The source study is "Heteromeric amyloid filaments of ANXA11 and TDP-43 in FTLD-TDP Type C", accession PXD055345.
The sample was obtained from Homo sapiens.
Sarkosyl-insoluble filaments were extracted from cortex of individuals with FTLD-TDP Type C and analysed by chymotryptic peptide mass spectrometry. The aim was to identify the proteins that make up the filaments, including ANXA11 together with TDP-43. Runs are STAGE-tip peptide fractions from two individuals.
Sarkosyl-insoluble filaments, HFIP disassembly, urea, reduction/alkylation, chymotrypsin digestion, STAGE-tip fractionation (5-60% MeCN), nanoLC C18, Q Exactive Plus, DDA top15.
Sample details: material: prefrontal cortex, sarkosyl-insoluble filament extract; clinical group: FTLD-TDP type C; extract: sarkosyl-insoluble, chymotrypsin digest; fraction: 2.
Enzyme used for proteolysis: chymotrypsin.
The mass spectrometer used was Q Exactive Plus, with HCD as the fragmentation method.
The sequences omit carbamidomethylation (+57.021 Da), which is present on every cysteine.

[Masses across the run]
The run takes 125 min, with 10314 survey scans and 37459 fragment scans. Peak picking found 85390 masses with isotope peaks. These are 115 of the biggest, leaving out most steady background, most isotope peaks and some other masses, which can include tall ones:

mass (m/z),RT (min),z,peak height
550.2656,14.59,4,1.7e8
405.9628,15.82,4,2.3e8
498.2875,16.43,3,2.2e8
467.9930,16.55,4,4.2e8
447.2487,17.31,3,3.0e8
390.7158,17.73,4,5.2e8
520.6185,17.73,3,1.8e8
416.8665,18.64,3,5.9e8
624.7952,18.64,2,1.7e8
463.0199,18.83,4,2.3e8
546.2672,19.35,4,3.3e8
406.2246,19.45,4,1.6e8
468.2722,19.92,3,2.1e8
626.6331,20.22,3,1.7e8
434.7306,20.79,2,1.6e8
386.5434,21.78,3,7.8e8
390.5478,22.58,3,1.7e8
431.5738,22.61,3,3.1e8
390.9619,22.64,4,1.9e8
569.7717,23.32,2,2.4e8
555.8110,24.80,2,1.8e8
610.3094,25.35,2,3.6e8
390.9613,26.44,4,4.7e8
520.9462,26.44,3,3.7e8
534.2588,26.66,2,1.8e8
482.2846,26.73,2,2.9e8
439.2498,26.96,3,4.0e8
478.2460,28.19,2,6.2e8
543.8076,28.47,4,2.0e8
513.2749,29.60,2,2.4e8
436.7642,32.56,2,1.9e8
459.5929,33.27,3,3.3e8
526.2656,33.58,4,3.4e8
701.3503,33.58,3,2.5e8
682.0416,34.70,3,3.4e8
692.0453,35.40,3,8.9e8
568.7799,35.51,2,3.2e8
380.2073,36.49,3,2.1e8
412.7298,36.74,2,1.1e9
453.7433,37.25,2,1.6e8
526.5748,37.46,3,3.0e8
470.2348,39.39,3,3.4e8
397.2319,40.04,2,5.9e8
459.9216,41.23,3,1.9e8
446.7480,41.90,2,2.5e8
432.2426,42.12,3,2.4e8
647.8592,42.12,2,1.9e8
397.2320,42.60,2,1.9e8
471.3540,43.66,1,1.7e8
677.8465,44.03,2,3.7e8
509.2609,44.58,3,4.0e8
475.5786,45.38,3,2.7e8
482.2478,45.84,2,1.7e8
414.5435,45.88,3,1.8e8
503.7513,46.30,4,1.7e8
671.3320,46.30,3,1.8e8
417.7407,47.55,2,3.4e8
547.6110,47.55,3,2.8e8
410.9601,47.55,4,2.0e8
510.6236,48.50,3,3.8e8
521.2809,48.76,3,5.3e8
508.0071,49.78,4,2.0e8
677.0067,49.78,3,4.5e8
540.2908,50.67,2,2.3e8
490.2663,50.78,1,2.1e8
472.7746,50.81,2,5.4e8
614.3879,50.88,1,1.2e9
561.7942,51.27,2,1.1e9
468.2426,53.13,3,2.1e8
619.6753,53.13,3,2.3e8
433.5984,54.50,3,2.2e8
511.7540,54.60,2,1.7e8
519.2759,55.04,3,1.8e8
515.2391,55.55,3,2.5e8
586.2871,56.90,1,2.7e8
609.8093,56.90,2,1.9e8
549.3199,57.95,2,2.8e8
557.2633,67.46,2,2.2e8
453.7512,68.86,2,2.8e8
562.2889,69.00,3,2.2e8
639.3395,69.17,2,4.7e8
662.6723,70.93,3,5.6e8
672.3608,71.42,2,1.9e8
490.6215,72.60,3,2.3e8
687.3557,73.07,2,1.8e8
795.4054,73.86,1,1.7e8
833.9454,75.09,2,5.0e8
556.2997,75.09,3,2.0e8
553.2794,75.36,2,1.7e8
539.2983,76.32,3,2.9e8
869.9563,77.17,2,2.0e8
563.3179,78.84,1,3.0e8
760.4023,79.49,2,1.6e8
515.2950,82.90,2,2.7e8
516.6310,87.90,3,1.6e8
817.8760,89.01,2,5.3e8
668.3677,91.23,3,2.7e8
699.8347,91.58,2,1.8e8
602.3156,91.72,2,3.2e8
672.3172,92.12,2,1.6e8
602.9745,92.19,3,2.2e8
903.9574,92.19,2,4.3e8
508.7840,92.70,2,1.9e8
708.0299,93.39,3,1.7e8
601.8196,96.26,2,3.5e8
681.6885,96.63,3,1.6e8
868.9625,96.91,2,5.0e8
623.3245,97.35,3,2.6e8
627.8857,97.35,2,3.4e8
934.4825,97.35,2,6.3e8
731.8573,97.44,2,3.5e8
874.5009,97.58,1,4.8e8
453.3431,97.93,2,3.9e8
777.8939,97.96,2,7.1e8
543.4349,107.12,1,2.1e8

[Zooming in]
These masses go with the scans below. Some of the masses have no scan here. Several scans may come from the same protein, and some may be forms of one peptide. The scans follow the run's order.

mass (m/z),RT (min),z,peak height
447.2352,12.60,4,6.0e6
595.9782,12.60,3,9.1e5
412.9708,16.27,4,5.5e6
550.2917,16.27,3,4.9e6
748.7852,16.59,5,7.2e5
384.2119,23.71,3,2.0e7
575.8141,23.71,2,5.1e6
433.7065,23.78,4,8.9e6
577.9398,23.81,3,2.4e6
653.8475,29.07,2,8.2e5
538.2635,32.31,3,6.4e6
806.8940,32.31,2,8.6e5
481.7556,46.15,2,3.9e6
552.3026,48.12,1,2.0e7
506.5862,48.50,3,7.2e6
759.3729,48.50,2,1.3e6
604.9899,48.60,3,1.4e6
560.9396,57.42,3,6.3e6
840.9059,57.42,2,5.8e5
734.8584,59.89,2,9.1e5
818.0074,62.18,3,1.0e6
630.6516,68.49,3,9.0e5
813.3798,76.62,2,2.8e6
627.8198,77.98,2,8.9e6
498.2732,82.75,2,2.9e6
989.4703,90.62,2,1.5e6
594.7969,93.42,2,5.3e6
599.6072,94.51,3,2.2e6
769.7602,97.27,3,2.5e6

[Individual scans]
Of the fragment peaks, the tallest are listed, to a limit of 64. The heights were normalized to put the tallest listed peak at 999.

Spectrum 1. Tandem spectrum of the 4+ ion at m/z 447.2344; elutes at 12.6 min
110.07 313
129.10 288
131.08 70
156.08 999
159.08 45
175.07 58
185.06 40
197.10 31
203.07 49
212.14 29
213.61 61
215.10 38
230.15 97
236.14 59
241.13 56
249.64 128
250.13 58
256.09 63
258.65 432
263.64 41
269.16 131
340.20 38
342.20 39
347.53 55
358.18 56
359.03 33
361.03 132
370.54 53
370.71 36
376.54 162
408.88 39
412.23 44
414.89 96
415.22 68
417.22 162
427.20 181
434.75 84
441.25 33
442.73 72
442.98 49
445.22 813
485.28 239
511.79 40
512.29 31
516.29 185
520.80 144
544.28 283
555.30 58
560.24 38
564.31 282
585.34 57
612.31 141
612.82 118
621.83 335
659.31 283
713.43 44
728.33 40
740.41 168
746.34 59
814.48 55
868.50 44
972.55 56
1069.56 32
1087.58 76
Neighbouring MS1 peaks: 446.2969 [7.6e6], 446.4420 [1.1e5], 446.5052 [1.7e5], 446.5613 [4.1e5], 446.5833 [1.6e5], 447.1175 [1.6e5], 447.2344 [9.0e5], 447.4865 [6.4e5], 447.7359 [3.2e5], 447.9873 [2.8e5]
Peaks accounted for:
mz,ion
156.08,y_1
269.16,y_2
340.20,y_3
441.25,y_4
612.31,y_6
740.41,y_7
370.71,y_7 2+
868.50,y_8
434.75,y_8 2+
485.28,y_9 2+
520.80,y_10 2+
347.53,y_10 3+
564.31,y_11 2+
376.54,y_11 3+
621.83,y_12 2+
414.89,y_12 3+
358.18,b_4
445.22,b_5
544.28,b_6
659.31,b_7
746.34,b_8
511.79,y_10-H2O 2+
512.29,y_10-NH3 2+
555.30,y_11-H2O 2+
612.82,y_12-H2O 2+
197.10,b_2-NH3
427.20,b_5-H2O
263.64,b_6-H2O 2+
728.33,b_8-H2O
417.22,a_5
516.29,a_6
442.73,parent-H2O 4+
442.98,parent-NH3 4+
131.08,internal SA-CO
159.08,internal SA
175.07,internal SS
185.06,internal DS-H2O
203.07,internal DS
212.14,internal TK-H2O
215.10,internal VD
230.15,internal TK
110.07,imm H
Peptide: GRGSSVDSATKKGNTALH
How sure: confident, 99%
Other candidates: none found
Protein: Ankyrin-2 (ANK2, Q01484)

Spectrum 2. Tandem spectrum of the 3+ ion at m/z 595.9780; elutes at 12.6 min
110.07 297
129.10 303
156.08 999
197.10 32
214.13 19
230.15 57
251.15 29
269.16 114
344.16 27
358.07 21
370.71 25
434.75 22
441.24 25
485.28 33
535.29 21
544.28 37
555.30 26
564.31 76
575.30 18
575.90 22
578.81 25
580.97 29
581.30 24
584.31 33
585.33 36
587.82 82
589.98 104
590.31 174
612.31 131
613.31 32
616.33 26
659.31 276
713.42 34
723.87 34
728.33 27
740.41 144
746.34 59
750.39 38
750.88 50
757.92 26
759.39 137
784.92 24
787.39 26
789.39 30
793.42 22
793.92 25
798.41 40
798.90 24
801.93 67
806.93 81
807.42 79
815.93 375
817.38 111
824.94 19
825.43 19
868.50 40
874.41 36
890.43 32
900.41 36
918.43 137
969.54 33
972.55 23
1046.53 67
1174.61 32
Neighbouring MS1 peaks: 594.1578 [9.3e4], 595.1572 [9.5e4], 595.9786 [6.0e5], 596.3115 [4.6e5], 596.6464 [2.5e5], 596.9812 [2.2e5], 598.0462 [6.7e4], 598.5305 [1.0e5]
Same neutral mass as scan 1, in a different charge state and at about the same time. The peaks in common include scan 1's y_4, y_6, y_7, y_7 2+, y_8, y_8 2+, y_9 2+ and y_11 2+.
Peaks accounted for:
mz,ion
156.08,y_1
269.16,y_2
441.24,y_4
612.31,y_6
740.41,y_7
370.71,y_7 2+
868.50,y_8
434.75,y_8 2+
969.54,y_9
485.28,y_9 2+
564.31,y_11 2+
214.13,b_2
544.28,b_6
659.31,b_7
746.34,b_8
817.38,b_9
918.43,b_10
1046.53,b_11
1174.61,b_12
587.82,b_12 2+
616.33,b_13 2+
723.87,b_15 2+
759.39,b_16 2+
815.93,b_17 2+
251.15,y_2-H2O
555.30,y_11-H2O 2+
613.31,y_12-NH3 2+
197.10,b_2-NH3
728.33,b_8-H2O
578.81,b_12-H2O 2+
750.39,b_16-H2O 2+
750.88,b_16-NH3 2+
806.93,b_17-H2O 2+
807.42,b_17-NH3 2+
789.39,a_9
890.43,a_10
589.98,parent-H2O 3+
590.31,parent-NH3 3+
230.15,internal TK
344.16,internal GNTA
110.07,imm H
Peptide: GRGSSVDSATKKGNTALH
How sure: confident, 99%
Other candidates: none found
Protein: Ankyrin-2 (ANK2, Q01484)

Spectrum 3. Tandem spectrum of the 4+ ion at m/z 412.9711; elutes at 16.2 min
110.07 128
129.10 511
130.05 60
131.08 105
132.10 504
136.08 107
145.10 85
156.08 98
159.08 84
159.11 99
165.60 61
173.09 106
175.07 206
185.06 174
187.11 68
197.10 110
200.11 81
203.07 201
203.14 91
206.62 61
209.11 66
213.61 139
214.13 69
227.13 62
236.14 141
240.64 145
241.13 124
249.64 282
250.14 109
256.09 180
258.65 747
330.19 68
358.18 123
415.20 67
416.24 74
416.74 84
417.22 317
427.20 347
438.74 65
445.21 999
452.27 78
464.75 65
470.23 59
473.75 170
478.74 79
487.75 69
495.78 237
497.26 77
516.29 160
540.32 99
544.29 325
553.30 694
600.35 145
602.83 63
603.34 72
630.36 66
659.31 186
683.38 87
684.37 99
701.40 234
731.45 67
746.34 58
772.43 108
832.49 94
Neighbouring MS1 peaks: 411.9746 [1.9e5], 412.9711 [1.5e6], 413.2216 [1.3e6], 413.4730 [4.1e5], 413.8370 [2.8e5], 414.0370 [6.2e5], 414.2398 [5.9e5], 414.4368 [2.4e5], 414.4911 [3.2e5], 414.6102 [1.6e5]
Against scan 1, the neutral mass is about 137.05 Da lighter. Shared peaks include scan 1's b_4, b_5, b_6, b_7 and b_8. Shifted by that mass, divided by the ion's charge: scan 1's y_7 to 603.34 (y_6 here), y_8 to 731.45 (y_7 here), y_10 2+ to 452.27 (y_9 2+ here), y_11 2+ to 495.78 (y_10 2+ here), y_12 2+ to 553.30 (y_11 2+ here).
Peaks accounted for:
mz,ion
132.10,y_1
203.14,y_2
603.34,y_6
731.45,y_7
832.49,y_8
452.27,y_9 2+
495.78,y_10 2+
553.30,y_11 2+
602.83,y_12 2+
214.13,b_2
358.18,b_4
445.21,b_5
544.29,b_6
659.31,b_7
746.34,b_8
197.10,b_2-NH3
427.20,b_5-H2O
330.19,a_4
417.22,a_5
516.29,a_6
Peptide: GRGSSVDSATKKGNTAL
How sure: confident, 99%
Other candidates: none found
Protein: Ankyrin-2 (ANK2, Q01484)

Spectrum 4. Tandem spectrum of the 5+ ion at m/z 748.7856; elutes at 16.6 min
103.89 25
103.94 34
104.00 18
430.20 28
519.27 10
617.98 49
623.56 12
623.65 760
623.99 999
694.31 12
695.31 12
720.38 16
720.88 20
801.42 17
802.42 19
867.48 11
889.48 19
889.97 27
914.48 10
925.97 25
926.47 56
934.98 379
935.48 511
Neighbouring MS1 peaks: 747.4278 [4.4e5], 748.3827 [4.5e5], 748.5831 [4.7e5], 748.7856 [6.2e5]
Peaks accounted for: none made
Peptide: no reliable match

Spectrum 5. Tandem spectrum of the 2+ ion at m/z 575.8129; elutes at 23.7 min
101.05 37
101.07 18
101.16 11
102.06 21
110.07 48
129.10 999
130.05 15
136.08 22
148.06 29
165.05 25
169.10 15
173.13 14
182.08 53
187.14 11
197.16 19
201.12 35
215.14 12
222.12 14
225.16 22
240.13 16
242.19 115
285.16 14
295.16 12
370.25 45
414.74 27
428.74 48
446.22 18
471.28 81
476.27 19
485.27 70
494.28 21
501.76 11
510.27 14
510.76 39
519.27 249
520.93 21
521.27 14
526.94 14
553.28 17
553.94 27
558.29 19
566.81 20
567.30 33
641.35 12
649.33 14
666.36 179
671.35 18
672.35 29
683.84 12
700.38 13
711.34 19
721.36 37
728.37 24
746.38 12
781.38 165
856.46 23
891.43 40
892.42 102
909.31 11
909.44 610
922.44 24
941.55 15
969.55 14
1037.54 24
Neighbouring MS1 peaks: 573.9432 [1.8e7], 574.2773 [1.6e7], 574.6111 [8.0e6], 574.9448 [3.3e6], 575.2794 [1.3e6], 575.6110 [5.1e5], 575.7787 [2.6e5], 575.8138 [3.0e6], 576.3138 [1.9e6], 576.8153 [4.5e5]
Peaks accounted for:
mz,ion
182.08,y_1
295.16,y_2
666.36,y_5
781.38,y_6
909.44,y_7
1037.54,y_8
519.27,y_8 2+
242.19,b_2
370.25,b_3
485.27,b_4
856.46,b_7
428.74,b_7 2+
969.55,b_8
649.33,y_5-NH3
891.43,y_7-H2O
892.42,y_7-NH3
446.22,y_7-H2O 2+
510.27,y_8-H2O 2+
510.76,y_8-NH3 2+
225.16,b_2-NH3
476.27,b_8-H2O 2+
941.55,a_8
566.81,parent-H2O 2+
567.30,parent-NH3 2+
187.14,internal TL-CO
215.14,internal TL
101.07,imm Q
136.08,imm Y
Peptide: LKQDNRTLY
How sure: confident, 99%
Other candidates: none found
Protein: NADH dehydrogenase [ubiquinone] 1 alpha subcomplex subunit 10, mitochondrial (NDUFA10, O95299)

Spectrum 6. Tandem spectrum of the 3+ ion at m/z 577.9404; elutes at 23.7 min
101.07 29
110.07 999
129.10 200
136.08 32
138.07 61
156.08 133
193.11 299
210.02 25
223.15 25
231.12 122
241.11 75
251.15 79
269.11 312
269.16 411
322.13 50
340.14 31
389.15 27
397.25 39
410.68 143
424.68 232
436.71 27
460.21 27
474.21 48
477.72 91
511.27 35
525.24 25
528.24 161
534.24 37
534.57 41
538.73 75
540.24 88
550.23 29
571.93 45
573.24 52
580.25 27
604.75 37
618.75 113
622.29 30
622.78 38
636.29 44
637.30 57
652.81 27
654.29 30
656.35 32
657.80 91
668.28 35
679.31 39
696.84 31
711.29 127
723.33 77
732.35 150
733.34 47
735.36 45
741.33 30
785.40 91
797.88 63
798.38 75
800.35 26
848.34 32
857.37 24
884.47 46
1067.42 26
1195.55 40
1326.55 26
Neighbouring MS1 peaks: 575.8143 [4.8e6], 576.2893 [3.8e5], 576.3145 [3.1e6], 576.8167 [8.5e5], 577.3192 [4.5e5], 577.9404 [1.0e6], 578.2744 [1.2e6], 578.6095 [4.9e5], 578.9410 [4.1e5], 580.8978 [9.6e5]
Peaks accounted for:
mz,ion
269.16,y_2
397.25,y_3
656.35,y_5
785.40,y_6
884.47,y_7
511.27,y_8 2+
696.84,y_12 2+
732.35,y_13 2+
797.88,y_14 2+
269.11,b_2
340.14,b_3
711.29,b_7
848.34,b_8
424.68,b_8 2+
474.21,b_9 2+
538.73,b_10 2+
618.75,b_11 2+
668.28,b_12 2+
251.15,y_2-H2O
652.81,y_11-NH3 2+
322.13,b_3-H2O
723.33,b_13-H2O 2+
241.11,a_2
571.93,parent-H2O 3+
389.15,internal VEC
101.07,imm Q
110.07,imm H
798.38,y_14 2+ M+1
Peptide: HMAAQGDHVECVKHL
How sure: confident, 99%
Other candidates: none found
Protein: Ankyrin-2 (ANK2, Q01484)

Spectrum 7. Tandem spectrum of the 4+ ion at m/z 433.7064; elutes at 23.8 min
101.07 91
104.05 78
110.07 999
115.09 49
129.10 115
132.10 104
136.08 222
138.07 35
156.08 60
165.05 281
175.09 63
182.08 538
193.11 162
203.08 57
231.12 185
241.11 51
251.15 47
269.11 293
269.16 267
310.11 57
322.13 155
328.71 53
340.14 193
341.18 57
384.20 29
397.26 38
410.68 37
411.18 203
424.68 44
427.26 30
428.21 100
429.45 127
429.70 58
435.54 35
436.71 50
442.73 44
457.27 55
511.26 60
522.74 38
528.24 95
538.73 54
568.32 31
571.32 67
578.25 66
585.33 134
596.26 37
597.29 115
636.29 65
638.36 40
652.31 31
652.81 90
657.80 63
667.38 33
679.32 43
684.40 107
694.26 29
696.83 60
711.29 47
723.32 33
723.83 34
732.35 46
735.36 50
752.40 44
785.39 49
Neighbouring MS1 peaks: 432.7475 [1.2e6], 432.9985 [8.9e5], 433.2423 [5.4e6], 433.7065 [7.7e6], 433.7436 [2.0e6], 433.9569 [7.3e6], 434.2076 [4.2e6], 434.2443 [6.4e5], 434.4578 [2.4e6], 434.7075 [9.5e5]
Same neutral mass as scan 6, at another charge and at about the same time. The peaks in common include that scan's b_8 2+, b_10 2+, y_2, y_3, y_6, y_8 2+, y_12 2+ and y_13 2+.
Peaks accounted for:
mz,ion
132.10,y_1
269.16,y_2
397.26,y_3
785.39,y_6
442.73,y_7 2+
511.26,y_8 2+
341.18,y_8 3+
597.29,y_10 2+
696.83,y_12 2+
732.35,y_13 2+
269.11,b_2
340.14,b_3
411.18,b_4
596.26,b_6
711.29,b_7
424.68,b_8 2+
538.73,b_10 2+
251.15,y_2-H2O
384.20,y_6-H2O 2+
652.31,y_11-H2O 2+
652.81,y_11-NH3 2+
322.13,b_3-H2O
578.25,b_6-H2O
694.26,b_7-NH3
723.32,b_13-H2O 2+
241.11,a_2
429.45,parent-NH3 4+
175.09,internal MA-CO
203.08,internal MA
310.11,internal GDH
101.07,imm Q
104.05,imm M
110.07,imm H
429.70,parent-NH3 4+ M+1
723.83,b_13-H2O 2+ M+1
Peptide: HMAAQGDHVECVKHL
How sure: confident, 99%
Other candidates: none found
Protein: Ankyrin-2 (ANK2, Q01484)

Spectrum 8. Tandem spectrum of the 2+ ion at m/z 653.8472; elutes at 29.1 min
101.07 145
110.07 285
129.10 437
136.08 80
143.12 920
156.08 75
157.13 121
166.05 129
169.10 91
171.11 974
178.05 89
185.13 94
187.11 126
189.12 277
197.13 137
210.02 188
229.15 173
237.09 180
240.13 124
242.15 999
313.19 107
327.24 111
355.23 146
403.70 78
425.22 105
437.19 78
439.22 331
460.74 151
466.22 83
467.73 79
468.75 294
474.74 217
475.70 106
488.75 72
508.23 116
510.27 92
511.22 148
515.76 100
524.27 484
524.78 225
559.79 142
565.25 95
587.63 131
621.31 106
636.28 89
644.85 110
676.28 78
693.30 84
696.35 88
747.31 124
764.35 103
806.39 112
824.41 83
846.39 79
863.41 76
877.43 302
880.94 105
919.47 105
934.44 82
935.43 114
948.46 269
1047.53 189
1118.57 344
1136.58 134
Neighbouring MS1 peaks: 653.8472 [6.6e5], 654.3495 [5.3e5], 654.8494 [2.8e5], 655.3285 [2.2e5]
Peaks accounted for:
mz,ion
189.12,y_2
824.41,y_8
1136.58,y_11
171.11,b_2
242.15,b_3
355.23,b_4
919.47,b_9
1047.53,b_10
524.27,b_10 2+
1118.57,b_11
559.79,b_11 2+
935.43,y_9-NH3
515.76,b_10-NH3 2+
143.12,a_2
327.24,a_4
157.13,internal AL-CO
185.13,internal AL
313.19,internal ALQ
437.19,internal QGHN
101.07,imm Q
110.07,imm H
Peptide: AVALQQGHNQAVA
How sure: confident, 99%
Other candidates: none found
Protein: Ankyrin-2 (ANK2, Q01484)

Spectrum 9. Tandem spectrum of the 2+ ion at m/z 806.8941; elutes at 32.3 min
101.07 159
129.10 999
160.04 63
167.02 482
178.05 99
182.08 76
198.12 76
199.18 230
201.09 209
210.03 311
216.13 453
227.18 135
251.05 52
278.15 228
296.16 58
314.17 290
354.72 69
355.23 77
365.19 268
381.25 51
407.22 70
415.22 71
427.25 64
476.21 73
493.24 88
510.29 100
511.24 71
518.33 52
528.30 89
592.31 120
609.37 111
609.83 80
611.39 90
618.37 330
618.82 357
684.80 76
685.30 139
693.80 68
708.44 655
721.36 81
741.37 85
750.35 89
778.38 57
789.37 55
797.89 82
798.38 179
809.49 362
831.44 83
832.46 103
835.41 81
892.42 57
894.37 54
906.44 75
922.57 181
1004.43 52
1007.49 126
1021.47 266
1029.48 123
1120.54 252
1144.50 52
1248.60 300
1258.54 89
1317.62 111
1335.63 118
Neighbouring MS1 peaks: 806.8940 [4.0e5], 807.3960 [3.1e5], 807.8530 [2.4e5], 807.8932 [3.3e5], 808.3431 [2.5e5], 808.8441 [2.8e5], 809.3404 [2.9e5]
Peaks accounted for:
mz,ion
278.15,y_2
365.19,y_3
493.24,y_4
592.31,y_5
778.38,y_7
892.42,y_8
1029.48,y_9
1144.50,y_10
1258.54,y_11
693.80,y_12 2+
750.35,y_13 2+
227.18,b_2
355.23,b_3
721.36,b_6
835.41,b_7
906.44,b_8
1021.47,b_9
511.24,b_9 2+
1120.54,b_10
1248.60,b_11
1335.63,b_12
476.21,y_4-NH3
684.80,y_12-H2O 2+
685.30,y_12-NH3 2+
1004.43,b_9-NH3
1317.62,b_12-H2O
199.18,a_2
797.89,parent-H2O 2+
798.38,parent-NH3 2+
101.07,imm Q
Peptide: LLQNDHNADVQSKM
How sure: confident, 99%
Other candidates: none found
Protein: Ankyrin-2 (ANK2, Q01484)

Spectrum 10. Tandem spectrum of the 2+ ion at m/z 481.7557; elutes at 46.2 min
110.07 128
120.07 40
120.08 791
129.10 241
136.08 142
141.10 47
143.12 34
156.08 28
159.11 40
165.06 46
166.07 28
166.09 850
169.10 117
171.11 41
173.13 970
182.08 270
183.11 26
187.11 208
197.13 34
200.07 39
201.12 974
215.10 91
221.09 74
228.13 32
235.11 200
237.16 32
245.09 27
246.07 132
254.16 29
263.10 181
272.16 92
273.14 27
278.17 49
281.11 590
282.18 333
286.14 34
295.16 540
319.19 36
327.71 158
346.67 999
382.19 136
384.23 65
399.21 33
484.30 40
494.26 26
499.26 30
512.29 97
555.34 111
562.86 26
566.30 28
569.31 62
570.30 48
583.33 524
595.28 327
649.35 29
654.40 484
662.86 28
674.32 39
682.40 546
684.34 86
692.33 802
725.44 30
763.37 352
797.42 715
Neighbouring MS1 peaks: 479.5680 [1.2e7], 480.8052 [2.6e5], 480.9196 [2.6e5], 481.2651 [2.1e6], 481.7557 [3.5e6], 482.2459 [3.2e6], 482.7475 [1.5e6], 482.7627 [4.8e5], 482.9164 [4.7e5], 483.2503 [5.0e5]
Peaks accounted for:
mz,ion
166.09,y_1
281.11,y_2
228.13,b_2
384.23,b_3
512.29,b_5
583.33,b_6
682.40,b_7
797.42,b_8
263.10,y_2-H2O
566.30,b_6-NH3
484.30,a_5
555.34,a_6
654.40,a_7
286.14,internal AVD
399.21,internal NRGA
120.08,imm F
Peptide: LNRGAAVDF
How sure: confident, 99%
Other candidates: none found
Protein: Ankyrin-2 (ANK2, Q01484)

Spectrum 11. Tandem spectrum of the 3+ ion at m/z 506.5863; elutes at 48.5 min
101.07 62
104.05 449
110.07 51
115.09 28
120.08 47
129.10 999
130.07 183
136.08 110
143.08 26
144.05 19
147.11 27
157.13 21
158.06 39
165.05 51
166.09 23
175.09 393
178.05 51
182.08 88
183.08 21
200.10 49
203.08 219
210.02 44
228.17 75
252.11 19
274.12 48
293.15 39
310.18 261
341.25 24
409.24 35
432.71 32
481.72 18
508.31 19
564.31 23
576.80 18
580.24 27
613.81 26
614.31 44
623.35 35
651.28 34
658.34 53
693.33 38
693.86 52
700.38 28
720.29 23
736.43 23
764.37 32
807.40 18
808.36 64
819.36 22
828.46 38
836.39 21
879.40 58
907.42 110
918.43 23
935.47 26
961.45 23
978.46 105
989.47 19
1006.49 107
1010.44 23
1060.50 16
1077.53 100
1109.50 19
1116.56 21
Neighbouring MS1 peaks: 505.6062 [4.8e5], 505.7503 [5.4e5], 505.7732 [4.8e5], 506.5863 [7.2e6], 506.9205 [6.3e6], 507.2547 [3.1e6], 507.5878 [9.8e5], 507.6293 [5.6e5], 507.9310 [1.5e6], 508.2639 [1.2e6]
Peaks accounted for:
mz,ion
182.08,y_1
310.18,y_2
409.24,y_3
508.31,y_4
623.35,y_5
736.43,y_6
1116.56,y_9
658.34,y_11 2+
693.86,y_12 2+
203.08,b_2
274.12,b_3
1010.44,b_9
1109.50,b_10
293.15,y_2-NH3
613.81,y_10-H2O 2+
614.31,y_10-NH3 2+
175.09,a_2
115.09,internal AA-CO
143.08,internal AA
200.10,internal AQ
228.17,internal VK
252.11,internal NH
101.07,imm Q
104.05,imm M
110.07,imm H
136.08,imm Y
Peptide: MAAQENHIDVVKY
How sure: confident, 99%
Other candidates: none found
Protein: Ankyrin-2 (ANK2, Q01484)

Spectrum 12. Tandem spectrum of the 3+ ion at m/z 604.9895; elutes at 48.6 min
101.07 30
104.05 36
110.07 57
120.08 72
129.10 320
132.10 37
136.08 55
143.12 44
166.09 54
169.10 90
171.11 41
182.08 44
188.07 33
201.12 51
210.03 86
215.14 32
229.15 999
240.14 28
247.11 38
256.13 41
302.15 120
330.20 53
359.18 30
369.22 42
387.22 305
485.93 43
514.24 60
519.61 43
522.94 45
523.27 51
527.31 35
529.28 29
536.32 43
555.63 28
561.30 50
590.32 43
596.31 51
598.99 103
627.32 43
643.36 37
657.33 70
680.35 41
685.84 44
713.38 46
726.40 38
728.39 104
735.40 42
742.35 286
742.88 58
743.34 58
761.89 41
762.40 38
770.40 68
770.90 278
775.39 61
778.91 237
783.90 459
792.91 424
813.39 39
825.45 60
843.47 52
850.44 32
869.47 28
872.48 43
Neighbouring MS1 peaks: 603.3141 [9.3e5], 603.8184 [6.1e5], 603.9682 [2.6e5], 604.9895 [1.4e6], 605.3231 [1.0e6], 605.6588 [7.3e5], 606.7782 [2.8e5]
Peaks accounted for:
mz,ion
132.10,y_1
229.15,y_2
330.20,y_3
872.48,y_8
536.32,y_10 2+
514.24,b_5
627.32,b_6
742.35,b_7
813.39,b_8
657.33,b_12 2+
685.84,b_13 2+
792.91,b_15 2+
527.31,y_10-H2O 2+
762.40,y_15-H2O 2+
783.90,b_15-H2O 2+
598.99,parent-H2O 3+
143.12,internal GL-CO
171.11,internal GL
215.14,internal LT
369.22,internal GLTP
101.07,imm Q
Peptide: DRGGQIDAKTRDGLTPL
How sure: confident, 99%
Other candidates: none found
Protein: Ankyrin-2 (ANK2, Q01484)

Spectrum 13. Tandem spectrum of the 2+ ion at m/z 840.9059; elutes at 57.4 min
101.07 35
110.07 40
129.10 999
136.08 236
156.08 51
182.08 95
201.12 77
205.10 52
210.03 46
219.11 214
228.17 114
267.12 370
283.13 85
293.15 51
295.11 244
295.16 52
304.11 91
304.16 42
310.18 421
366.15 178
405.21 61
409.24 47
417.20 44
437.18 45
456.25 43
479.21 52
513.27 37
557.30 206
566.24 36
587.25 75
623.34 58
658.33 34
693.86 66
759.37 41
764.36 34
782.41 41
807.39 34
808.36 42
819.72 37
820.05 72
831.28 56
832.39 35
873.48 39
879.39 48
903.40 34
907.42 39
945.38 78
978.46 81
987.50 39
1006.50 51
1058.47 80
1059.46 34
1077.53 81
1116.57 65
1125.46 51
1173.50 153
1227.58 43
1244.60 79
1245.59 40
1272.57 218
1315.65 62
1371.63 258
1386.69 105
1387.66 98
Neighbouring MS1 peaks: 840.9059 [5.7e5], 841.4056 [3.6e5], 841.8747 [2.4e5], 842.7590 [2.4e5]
Against scan 11, this peptide measures about 163.06 Da heavier. Recurring here: that scan's y_1, y_2, y_3, y_5, y_9, y_11 2+ and y_12 2+. Shifted by that mass: scan 11's b_2 to 366.15 (b_3 here), b_3 to 437.18 (b_4 here), b_9 to 1173.50 (b_10 here), b_10 to 1272.57 (b_11 here).
Peaks accounted for:
mz,ion
182.08,y_1
310.18,y_2
409.24,y_3
623.34,y_5
873.48,y_7
1116.57,y_9
1244.60,y_10
1315.65,y_11
658.33,y_11 2+
1386.69,y_12
693.86,y_12 2+
759.37,y_13 2+
295.11,b_2
366.15,b_3
437.18,b_4
945.38,b_8
1058.47,b_9
1173.50,b_10
587.25,b_10 2+
1272.57,b_11
1371.63,b_12
293.15,y_2-NH3
1227.58,y_10-NH3
267.12,a_2
832.39,parent-NH3 2+
228.17,internal VK
101.07,imm Q
110.07,imm H
136.08,imm Y
Peptide: YMAAQENHIDVVKY
How sure: confident, 99%
Other candidates: none found
Protein: Ankyrin-2 (ANK2, Q01484)

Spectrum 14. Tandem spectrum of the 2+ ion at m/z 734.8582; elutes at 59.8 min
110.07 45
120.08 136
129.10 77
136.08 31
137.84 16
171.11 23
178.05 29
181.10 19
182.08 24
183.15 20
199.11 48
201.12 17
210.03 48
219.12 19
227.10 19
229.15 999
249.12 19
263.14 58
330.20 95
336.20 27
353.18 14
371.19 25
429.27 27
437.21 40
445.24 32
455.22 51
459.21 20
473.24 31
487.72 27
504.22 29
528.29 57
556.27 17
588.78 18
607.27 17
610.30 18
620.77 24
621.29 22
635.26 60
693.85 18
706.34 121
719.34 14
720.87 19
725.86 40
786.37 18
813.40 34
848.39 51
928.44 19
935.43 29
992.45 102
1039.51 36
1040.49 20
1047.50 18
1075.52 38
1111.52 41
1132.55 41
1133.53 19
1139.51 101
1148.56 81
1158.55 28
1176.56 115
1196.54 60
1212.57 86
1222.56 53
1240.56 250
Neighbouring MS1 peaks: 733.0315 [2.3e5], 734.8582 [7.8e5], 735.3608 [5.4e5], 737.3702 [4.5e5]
Peaks accounted for:
mz,ion
229.15,y_2
330.20,y_3
848.39,b_7
935.43,b_8
992.45,b_9
1139.51,b_10
1240.56,b_11
459.21,b_8-H2O 2+
928.44,b_9-CH4SO
487.72,b_9-H2O 2+
1075.52,b_10-CH4SO
1176.56,b_11-CH4SO
1222.56,b_11-H2O
219.12,a_2
1111.52,a_10
1212.57,a_11
171.11,internal TP-CO
181.10,internal TP-H2O
199.11,internal TP
249.12,internal FT
120.08,imm F
Peptide: M(+15.99)VNRTTESGFTPL
How sure: confident, 99%
Other candidates: none found
Protein: Ankyrin-2 (ANK2, Q01484)

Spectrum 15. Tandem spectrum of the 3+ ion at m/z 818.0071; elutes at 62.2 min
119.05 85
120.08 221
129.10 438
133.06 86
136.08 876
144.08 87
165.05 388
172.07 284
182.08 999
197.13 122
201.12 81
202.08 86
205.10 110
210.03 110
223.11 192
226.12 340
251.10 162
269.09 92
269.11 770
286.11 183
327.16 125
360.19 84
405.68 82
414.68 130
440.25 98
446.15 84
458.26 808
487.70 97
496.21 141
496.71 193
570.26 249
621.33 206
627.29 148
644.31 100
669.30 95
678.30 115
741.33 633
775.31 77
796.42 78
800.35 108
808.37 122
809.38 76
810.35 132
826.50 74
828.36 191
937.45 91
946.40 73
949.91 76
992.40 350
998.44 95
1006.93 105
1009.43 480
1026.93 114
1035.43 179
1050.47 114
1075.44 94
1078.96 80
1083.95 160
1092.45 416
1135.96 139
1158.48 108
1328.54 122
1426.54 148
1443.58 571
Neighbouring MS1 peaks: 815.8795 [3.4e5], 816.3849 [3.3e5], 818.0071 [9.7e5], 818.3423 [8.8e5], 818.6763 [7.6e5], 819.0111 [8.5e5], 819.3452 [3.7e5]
Peaks accounted for:
mz,ion
182.08,y_1
269.11,y_2
1009.43,y_9
1083.95,y_18 2+
172.07,b_2
286.11,b_3
446.15,b_4
775.31,b_7
1050.47,b_9
1328.54,b_11
1443.58,b_12
1035.43,b_18 2+
1092.45,b_19 2+
251.10,y_2-H2O
992.40,y_9-NH3
496.21,y_9-H2O 2+
496.71,y_9-NH3 2+
1075.44,y_18-NH3 2+
269.09,b_3-NH3
1426.54,b_12-NH3
1026.93,b_18-NH3 2+
144.08,a_2
201.12,internal SL
202.08,internal SN
458.26,internal SLEK
570.26,internal PRSND
627.29,internal PRSNDG
120.08,imm F
136.08,imm Y
Peptide: NGNCSLEKFYDDPRSNDGNSY
How sure: confident, 99%
Other candidates: none found
Protein: NADH dehydrogenase [ubiquinone] 1 alpha subcomplex subunit 10, mitochondrial (NDUFA10, O95299)

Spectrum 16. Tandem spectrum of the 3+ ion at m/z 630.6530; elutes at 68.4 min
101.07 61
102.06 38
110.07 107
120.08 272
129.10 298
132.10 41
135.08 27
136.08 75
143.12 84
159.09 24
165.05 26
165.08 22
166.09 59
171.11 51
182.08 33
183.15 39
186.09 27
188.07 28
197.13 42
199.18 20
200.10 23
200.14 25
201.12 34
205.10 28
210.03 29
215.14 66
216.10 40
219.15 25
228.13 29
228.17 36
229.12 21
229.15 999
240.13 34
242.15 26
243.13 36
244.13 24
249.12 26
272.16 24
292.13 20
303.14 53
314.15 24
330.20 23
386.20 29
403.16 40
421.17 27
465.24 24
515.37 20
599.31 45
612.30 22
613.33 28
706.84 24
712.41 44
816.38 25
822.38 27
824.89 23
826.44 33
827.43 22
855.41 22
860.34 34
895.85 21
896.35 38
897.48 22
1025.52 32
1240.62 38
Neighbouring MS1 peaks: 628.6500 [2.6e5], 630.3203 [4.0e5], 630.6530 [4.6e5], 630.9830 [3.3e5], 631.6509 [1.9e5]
Peaks accounted for:
mz,ion
132.10,y_1
229.15,y_2
330.20,y_3
228.17,b_2
599.31,b_6
826.44,b_8
897.48,b_9
1240.62,b_12
706.84,b_14 2+
612.30,b_12-NH3 2+
822.38,b_16-NH3 2+
186.09,internal AN
200.10,internal AQ
200.14,internal NI-CO
205.10,internal GF
216.10,internal QS
228.13,internal NI
249.12,internal FT
314.15,internal NAQ
386.20,internal KEGA
421.17,internal N(+0.98)GFT
101.07,imm Q
102.06,imm E
120.08,imm F
Peptide: VKEGANINAQSQN(+0.98)GFTPL as its M+1 isotope
How sure: probable, 90%
Other candidates: none found
Protein: Ankyrin-2 (ANK2, Q01484)

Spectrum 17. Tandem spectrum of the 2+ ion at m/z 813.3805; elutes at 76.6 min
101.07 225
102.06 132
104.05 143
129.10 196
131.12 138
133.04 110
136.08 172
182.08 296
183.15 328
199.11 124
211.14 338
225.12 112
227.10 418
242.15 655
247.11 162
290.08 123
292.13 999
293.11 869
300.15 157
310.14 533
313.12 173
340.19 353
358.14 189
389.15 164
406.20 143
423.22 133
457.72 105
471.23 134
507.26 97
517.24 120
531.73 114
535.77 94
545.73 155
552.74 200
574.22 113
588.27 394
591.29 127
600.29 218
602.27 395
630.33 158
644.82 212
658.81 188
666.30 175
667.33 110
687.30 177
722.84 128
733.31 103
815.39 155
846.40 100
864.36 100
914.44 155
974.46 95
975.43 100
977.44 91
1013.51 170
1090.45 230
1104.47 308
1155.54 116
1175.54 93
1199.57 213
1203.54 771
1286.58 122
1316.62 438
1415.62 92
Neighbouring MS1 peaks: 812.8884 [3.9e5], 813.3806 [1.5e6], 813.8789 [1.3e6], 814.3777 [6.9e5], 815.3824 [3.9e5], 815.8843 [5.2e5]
Peaks accounted for:
mz,ion
182.08,y_1
310.14,y_2
423.22,y_3
1155.54,y_9
1286.58,y_10
1415.62,y_11
211.14,b_2
340.19,b_3
471.23,b_4
687.30,b_6
975.43,b_8
1104.47,b_9
552.74,b_9 2+
1203.54,b_10
602.27,b_10 2+
1316.62,b_11
658.81,b_11 2+
722.84,b_12 2+
292.13,y_2-H2O
293.11,y_2-NH3
406.20,y_3-NH3
183.15,a_2
1175.54,a_10
199.11,internal PE-CO
227.10,internal PE
242.15,internal LQ
290.08,internal CE
358.14,internal PEM
389.15,internal CEV
517.24,internal KCEV
574.22,internal PEMSE
101.07,imm Q
102.06,imm E
104.05,imm M
133.04,imm C(cam)
136.08,imm Y
Peptide: LPEMSEKCEVLQY
How sure: confident, 98%
Other candidates: none found
Protein: NADH dehydrogenase [ubiquinone] 1 alpha subcomplex subunit 10, mitochondrial (NDUFA10, O95299)

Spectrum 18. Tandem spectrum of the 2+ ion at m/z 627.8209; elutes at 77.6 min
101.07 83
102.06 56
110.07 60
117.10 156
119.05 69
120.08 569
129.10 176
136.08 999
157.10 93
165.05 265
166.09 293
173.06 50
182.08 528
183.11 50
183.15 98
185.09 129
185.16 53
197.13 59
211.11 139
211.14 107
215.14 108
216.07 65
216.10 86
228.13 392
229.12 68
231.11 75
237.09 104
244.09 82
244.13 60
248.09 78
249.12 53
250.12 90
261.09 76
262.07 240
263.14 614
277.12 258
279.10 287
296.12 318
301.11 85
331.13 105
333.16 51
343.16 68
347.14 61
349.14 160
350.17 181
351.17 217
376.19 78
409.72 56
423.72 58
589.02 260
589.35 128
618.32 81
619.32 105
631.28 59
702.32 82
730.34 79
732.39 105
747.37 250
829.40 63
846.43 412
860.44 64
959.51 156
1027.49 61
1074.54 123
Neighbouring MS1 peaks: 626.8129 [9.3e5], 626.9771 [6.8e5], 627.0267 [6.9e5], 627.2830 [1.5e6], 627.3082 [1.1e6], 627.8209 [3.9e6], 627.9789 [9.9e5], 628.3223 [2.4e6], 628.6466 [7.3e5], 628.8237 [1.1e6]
Peaks accounted for:
mz,ion
182.08,y_1
296.12,y_2
228.13,b_2
343.16,b_3
618.32,b_5
747.37,b_6
846.43,b_7
423.72,b_7 2+
959.51,b_8
279.10,y_2-NH3
211.11,b_2-NH3
730.34,b_6-NH3
829.40,b_7-NH3
216.10,internal QD-CO
229.12,internal EV
244.09,internal QD
244.13,internal DK
249.12,internal FE-CO
277.12,internal FE
376.19,internal FEV
101.07,imm Q
102.06,imm E
120.08,imm F
136.08,imm Y
Peptide: VQDKFEVLNY
How sure: confident, 99%
Other candidates: none found
Protein: NADH dehydrogenase [ubiquinone] 1 alpha subcomplex subunit 10, mitochondrial (NDUFA10, O95299)

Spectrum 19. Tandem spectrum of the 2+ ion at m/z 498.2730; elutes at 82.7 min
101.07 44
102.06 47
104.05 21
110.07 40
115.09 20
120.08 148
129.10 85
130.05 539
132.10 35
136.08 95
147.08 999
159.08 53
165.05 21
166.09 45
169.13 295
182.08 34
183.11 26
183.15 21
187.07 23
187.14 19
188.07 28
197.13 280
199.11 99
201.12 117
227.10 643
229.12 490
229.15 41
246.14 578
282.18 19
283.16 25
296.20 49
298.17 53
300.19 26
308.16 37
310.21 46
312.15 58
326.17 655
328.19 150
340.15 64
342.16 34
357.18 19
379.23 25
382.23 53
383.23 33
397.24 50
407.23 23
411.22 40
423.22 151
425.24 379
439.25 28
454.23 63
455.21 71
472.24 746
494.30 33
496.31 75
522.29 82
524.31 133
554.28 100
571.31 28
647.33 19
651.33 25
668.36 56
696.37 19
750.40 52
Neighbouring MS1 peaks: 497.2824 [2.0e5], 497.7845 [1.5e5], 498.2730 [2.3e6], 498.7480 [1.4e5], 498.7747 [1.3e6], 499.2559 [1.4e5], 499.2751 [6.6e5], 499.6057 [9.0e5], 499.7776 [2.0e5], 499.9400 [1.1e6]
Peaks accounted for:
mz,ion
147.08,y_1
246.14,y_2
472.24,y_4
571.31,y_5
668.36,y_6
229.12,b_2
328.19,b_3
425.24,b_4
524.31,b_5
750.40,b_7
130.05,y_1-NH3
357.18,y_3-H2O
454.23,y_4-H2O
455.21,y_4-NH3
554.28,y_5-NH3
651.33,y_6-NH3
407.23,b_4-H2O
201.12,a_2
300.19,a_3
397.24,a_4
496.31,a_5
169.13,internal VP-CO
197.13,internal VP
199.11,internal PE-CO
227.10,internal PE
296.20,internal VPV
308.16,internal VPE-H2O
312.15,internal DVP
326.17,internal VPE
411.22,internal DVPV
423.22,internal PVPE
522.29,internal PVPEV
101.07,imm Q
102.06,imm E
Peptide: IDVPVPEVQ
How sure: confident, 99%
Other candidates: none found
Protein: NADH dehydrogenase [ubiquinone] 1 alpha subcomplex subunit 10, mitochondrial (NDUFA10, O95299)

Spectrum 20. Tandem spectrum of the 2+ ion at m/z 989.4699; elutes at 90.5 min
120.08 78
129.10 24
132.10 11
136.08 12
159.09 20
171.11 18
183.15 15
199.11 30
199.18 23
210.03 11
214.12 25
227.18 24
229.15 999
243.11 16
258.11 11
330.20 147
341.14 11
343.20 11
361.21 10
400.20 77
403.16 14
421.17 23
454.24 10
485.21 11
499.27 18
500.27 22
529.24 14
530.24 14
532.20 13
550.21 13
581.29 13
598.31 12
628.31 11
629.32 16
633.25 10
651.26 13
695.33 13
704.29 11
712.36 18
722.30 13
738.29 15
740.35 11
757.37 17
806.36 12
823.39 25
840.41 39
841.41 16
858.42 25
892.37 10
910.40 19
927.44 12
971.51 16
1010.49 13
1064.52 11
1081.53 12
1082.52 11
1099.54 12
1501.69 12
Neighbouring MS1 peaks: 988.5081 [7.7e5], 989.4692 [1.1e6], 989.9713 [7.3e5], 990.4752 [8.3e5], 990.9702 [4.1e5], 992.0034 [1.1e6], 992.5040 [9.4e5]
Peaks accounted for:
mz,ion
132.10,y_1
229.15,y_2
330.20,y_3
227.18,b_2
598.31,b_6
712.36,b_7
840.41,b_8
927.44,b_9
1099.54,b_11
1501.69,b_15
581.29,b_6-NH3
695.33,b_7-NH3
823.39,b_8-NH3
1010.49,b_10-H2O
1081.53,b_11-H2O
1082.52,b_11-NH3
199.18,a_2
171.11,internal TP-CO
199.11,internal TP
243.11,internal NQ
421.17,internal DGFT
120.08,imm F
Peptide: LLENGANQSTATEDGFTPL
How sure: confident, 99%
Other candidates: none found
Protein: Ankyrin-2 (ANK2, Q01484)

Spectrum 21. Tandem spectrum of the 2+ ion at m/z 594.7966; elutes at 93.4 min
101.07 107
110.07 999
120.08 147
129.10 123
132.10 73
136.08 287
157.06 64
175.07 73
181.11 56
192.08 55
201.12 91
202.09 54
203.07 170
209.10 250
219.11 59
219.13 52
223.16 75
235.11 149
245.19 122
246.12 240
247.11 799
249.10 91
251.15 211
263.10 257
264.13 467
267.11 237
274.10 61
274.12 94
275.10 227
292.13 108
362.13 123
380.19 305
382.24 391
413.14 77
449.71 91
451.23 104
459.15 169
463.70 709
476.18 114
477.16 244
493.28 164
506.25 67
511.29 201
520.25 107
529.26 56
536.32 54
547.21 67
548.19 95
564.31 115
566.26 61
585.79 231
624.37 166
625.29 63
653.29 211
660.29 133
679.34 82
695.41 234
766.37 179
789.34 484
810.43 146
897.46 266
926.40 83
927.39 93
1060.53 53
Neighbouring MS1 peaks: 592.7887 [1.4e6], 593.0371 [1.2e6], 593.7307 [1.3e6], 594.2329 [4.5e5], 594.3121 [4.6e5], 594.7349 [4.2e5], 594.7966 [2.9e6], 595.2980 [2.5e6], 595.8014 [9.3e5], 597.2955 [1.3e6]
Peaks accounted for:
mz,ion
132.10,y_1
245.19,y_2
382.24,y_3
511.29,y_4
624.37,y_5
695.41,y_6
810.43,y_7
897.46,y_8
1060.53,y_9
292.13,b_2
529.26,b_9 2+
493.28,y_4-H2O
274.12,b_2-H2O
275.10,b_2-NH3
362.13,b_3-NH3
476.18,b_4-H2O
477.16,b_4-NH3
547.21,b_5-H2O
548.19,b_5-NH3
660.29,b_6-H2O
789.34,b_7-H2O
926.40,b_8-H2O
463.70,b_8-H2O 2+
520.25,b_9-H2O 2+
101.07,a_1
264.13,a_2
585.79,parent-H2O 2+
175.07,internal SD-CO
203.07,internal SD
223.16,internal HL-CO
249.10,internal EH-H2O
251.15,internal HL
267.11,internal EH
274.10,internal SDA
380.19,internal LEH
451.23,internal ALEH
110.07,imm H
136.08,imm Y
927.39,b_8-H2O M+1
Peptide: QYSDALEHLL
How sure: confident, 99%
Other candidates: none found
Protein: NADH dehydrogenase [ubiquinone] 1 alpha subcomplex subunit 10, mitochondrial (NDUFA10, O95299)

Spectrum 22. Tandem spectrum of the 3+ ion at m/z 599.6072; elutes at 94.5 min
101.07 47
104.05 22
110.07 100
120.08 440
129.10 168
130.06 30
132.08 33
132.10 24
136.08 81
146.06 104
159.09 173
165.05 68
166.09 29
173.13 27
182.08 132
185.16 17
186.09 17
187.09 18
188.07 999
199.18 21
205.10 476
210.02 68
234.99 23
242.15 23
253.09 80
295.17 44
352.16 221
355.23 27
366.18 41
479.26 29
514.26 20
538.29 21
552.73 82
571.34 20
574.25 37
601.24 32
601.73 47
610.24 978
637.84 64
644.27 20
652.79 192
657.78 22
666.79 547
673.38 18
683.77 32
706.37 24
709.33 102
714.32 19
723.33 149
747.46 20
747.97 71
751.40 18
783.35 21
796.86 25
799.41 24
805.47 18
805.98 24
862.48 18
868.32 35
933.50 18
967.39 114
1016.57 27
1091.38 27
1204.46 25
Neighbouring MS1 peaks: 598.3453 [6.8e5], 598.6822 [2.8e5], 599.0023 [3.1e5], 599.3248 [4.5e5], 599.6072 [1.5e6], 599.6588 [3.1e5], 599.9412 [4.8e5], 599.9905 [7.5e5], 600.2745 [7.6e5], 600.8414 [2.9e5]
Peaks accounted for:
mz,ion
205.10,y_1
352.16,y_2
868.32,b_8
967.39,b_9
552.73,b_10 2+
610.24,b_11 2+
666.79,b_12 2+
723.33,b_13 2+
796.86,b_14 2+
187.09,y_1-H2O
601.24,b_11-H2O 2+
601.73,b_11-NH3 2+
657.78,b_12-H2O 2+
714.32,b_13-H2O 2+
253.09,internal HD
366.18,internal HDL
479.26,internal HDLI
110.07,imm H
120.08,imm F
159.09,imm W
Peptide: KSCSSSCAVHDLIFW
How sure: confident, 99%
Other candidates: none found
Protein: Isoform 3 of Reticulon-3 (RTN3, O95197-3) (or a close relative)

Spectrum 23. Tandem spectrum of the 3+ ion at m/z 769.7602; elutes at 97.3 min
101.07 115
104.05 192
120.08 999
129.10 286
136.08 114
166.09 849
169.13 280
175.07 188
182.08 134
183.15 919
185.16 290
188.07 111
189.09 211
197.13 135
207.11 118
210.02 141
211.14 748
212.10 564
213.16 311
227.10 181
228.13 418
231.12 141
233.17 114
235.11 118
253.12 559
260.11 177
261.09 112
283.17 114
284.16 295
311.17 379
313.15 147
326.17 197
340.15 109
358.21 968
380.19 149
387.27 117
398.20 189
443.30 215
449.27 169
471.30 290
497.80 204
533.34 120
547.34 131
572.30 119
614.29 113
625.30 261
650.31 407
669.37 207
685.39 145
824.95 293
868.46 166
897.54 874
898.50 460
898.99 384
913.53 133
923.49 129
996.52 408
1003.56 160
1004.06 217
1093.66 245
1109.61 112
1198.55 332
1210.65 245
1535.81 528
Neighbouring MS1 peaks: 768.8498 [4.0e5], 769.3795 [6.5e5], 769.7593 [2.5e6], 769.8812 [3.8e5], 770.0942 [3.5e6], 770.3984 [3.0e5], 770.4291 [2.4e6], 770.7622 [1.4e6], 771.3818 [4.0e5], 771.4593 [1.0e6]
Peaks accounted for:
mz,ion
387.27,y_3
868.46,y_7
996.52,y_9
1109.61,y_10
1210.65,y_11
1535.81,y_14
824.95,y_15 2+
1003.56,y_18 2+
669.37,y_18 3+
189.09,b_2
213.16,y_2-H2O
284.16,b_3-H2O
326.17,internal PEV
358.21,internal PIF
471.30,internal IPIF
101.07,imm Q
120.08,imm F
1004.06,y_18 2+ M+1
Peptide: TSIPIFLPEVTIGAHQTDRVL
How sure: confident, 99%
Other candidates: none found
Protein: NADH dehydrogenase [ubiquinone] 1 alpha subcomplex subunit 10, mitochondrial (NDUFA10, O95299)

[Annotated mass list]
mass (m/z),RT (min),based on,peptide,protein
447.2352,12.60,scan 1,GRGSSVDSATKKGNTALH,ANK2
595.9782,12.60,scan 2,GRGSSVDSATKKGNTALH,ANK2
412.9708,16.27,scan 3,GRGSSVDSATKKGNTAL,ANK2
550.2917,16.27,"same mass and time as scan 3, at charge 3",GRGSSVDSATKKGNTAL,ANK2
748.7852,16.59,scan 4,unknown,-
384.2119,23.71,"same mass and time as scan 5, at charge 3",LKQDNRTLY,NDUFA10
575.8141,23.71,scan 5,LKQDNRTLY,NDUFA10
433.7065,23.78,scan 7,HMAAQGDHVECVKHL,ANK2
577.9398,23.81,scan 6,HMAAQGDHVECVKHL,ANK2
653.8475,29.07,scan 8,AVALQQGHNQAVA,ANK2
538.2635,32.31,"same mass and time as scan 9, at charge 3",LLQNDHNADVQSKM,ANK2
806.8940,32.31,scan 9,LLQNDHNADVQSKM,ANK2
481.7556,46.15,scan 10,LNRGAAVDF,ANK2
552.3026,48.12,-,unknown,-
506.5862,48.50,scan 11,MAAQENHIDVVKY,ANK2
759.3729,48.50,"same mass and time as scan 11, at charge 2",MAAQENHIDVVKY,ANK2
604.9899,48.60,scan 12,DRGGQIDAKTRDGLTPL,ANK2
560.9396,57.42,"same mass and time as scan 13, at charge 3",YMAAQENHIDVVKY,ANK2
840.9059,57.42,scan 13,YMAAQENHIDVVKY,ANK2
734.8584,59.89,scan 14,M(+15.99)VNRTTESGFTPL,ANK2
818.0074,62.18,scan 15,NGNCSLEKFYDDPRSNDGNSY,NDUFA10
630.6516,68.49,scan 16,VKEGANINAQSQN(+0.98)GFTPL as its M+1 isotope,ANK2
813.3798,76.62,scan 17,LPEMSEKCEVLQY,NDUFA10
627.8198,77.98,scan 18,VQDKFEVLNY,NDUFA10
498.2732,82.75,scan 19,IDVPVPEVQ,NDUFA10
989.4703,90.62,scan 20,LLENGANQSTATEDGFTPL,ANK2
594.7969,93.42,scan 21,QYSDALEHLL,NDUFA10
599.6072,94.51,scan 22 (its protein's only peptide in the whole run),KSCSSSCAVHDLIFW,RTN3 (or a close relative) (rests on one peptide)
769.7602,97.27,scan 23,TSIPIFLPEVTIGAHQTDRVL,NDUFA10

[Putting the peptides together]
- Scans 1, 2, 3, 6, 7, 8, 9, 10, 11, 12, 13, 14, 16 and 20: 12 peptides of Ankyrin-2 (ANK2, Q01484). These scans cover residues 85-102, 117-180, 211-237, 253-261, 287-303 and 337-351 of its 3957 residues.
- Scans 5, 15, 17, 18, 19, 21 and 23: 7 peptides of NADH dehydrogenase [ubiquinone] 1 alpha subcomplex subunit 10, mitochondrial (NDUFA10, O95299). These scans cover residues 109-129, 142-151, 207-215, 246-258, 284-292 and 298-328 of its 355 residues.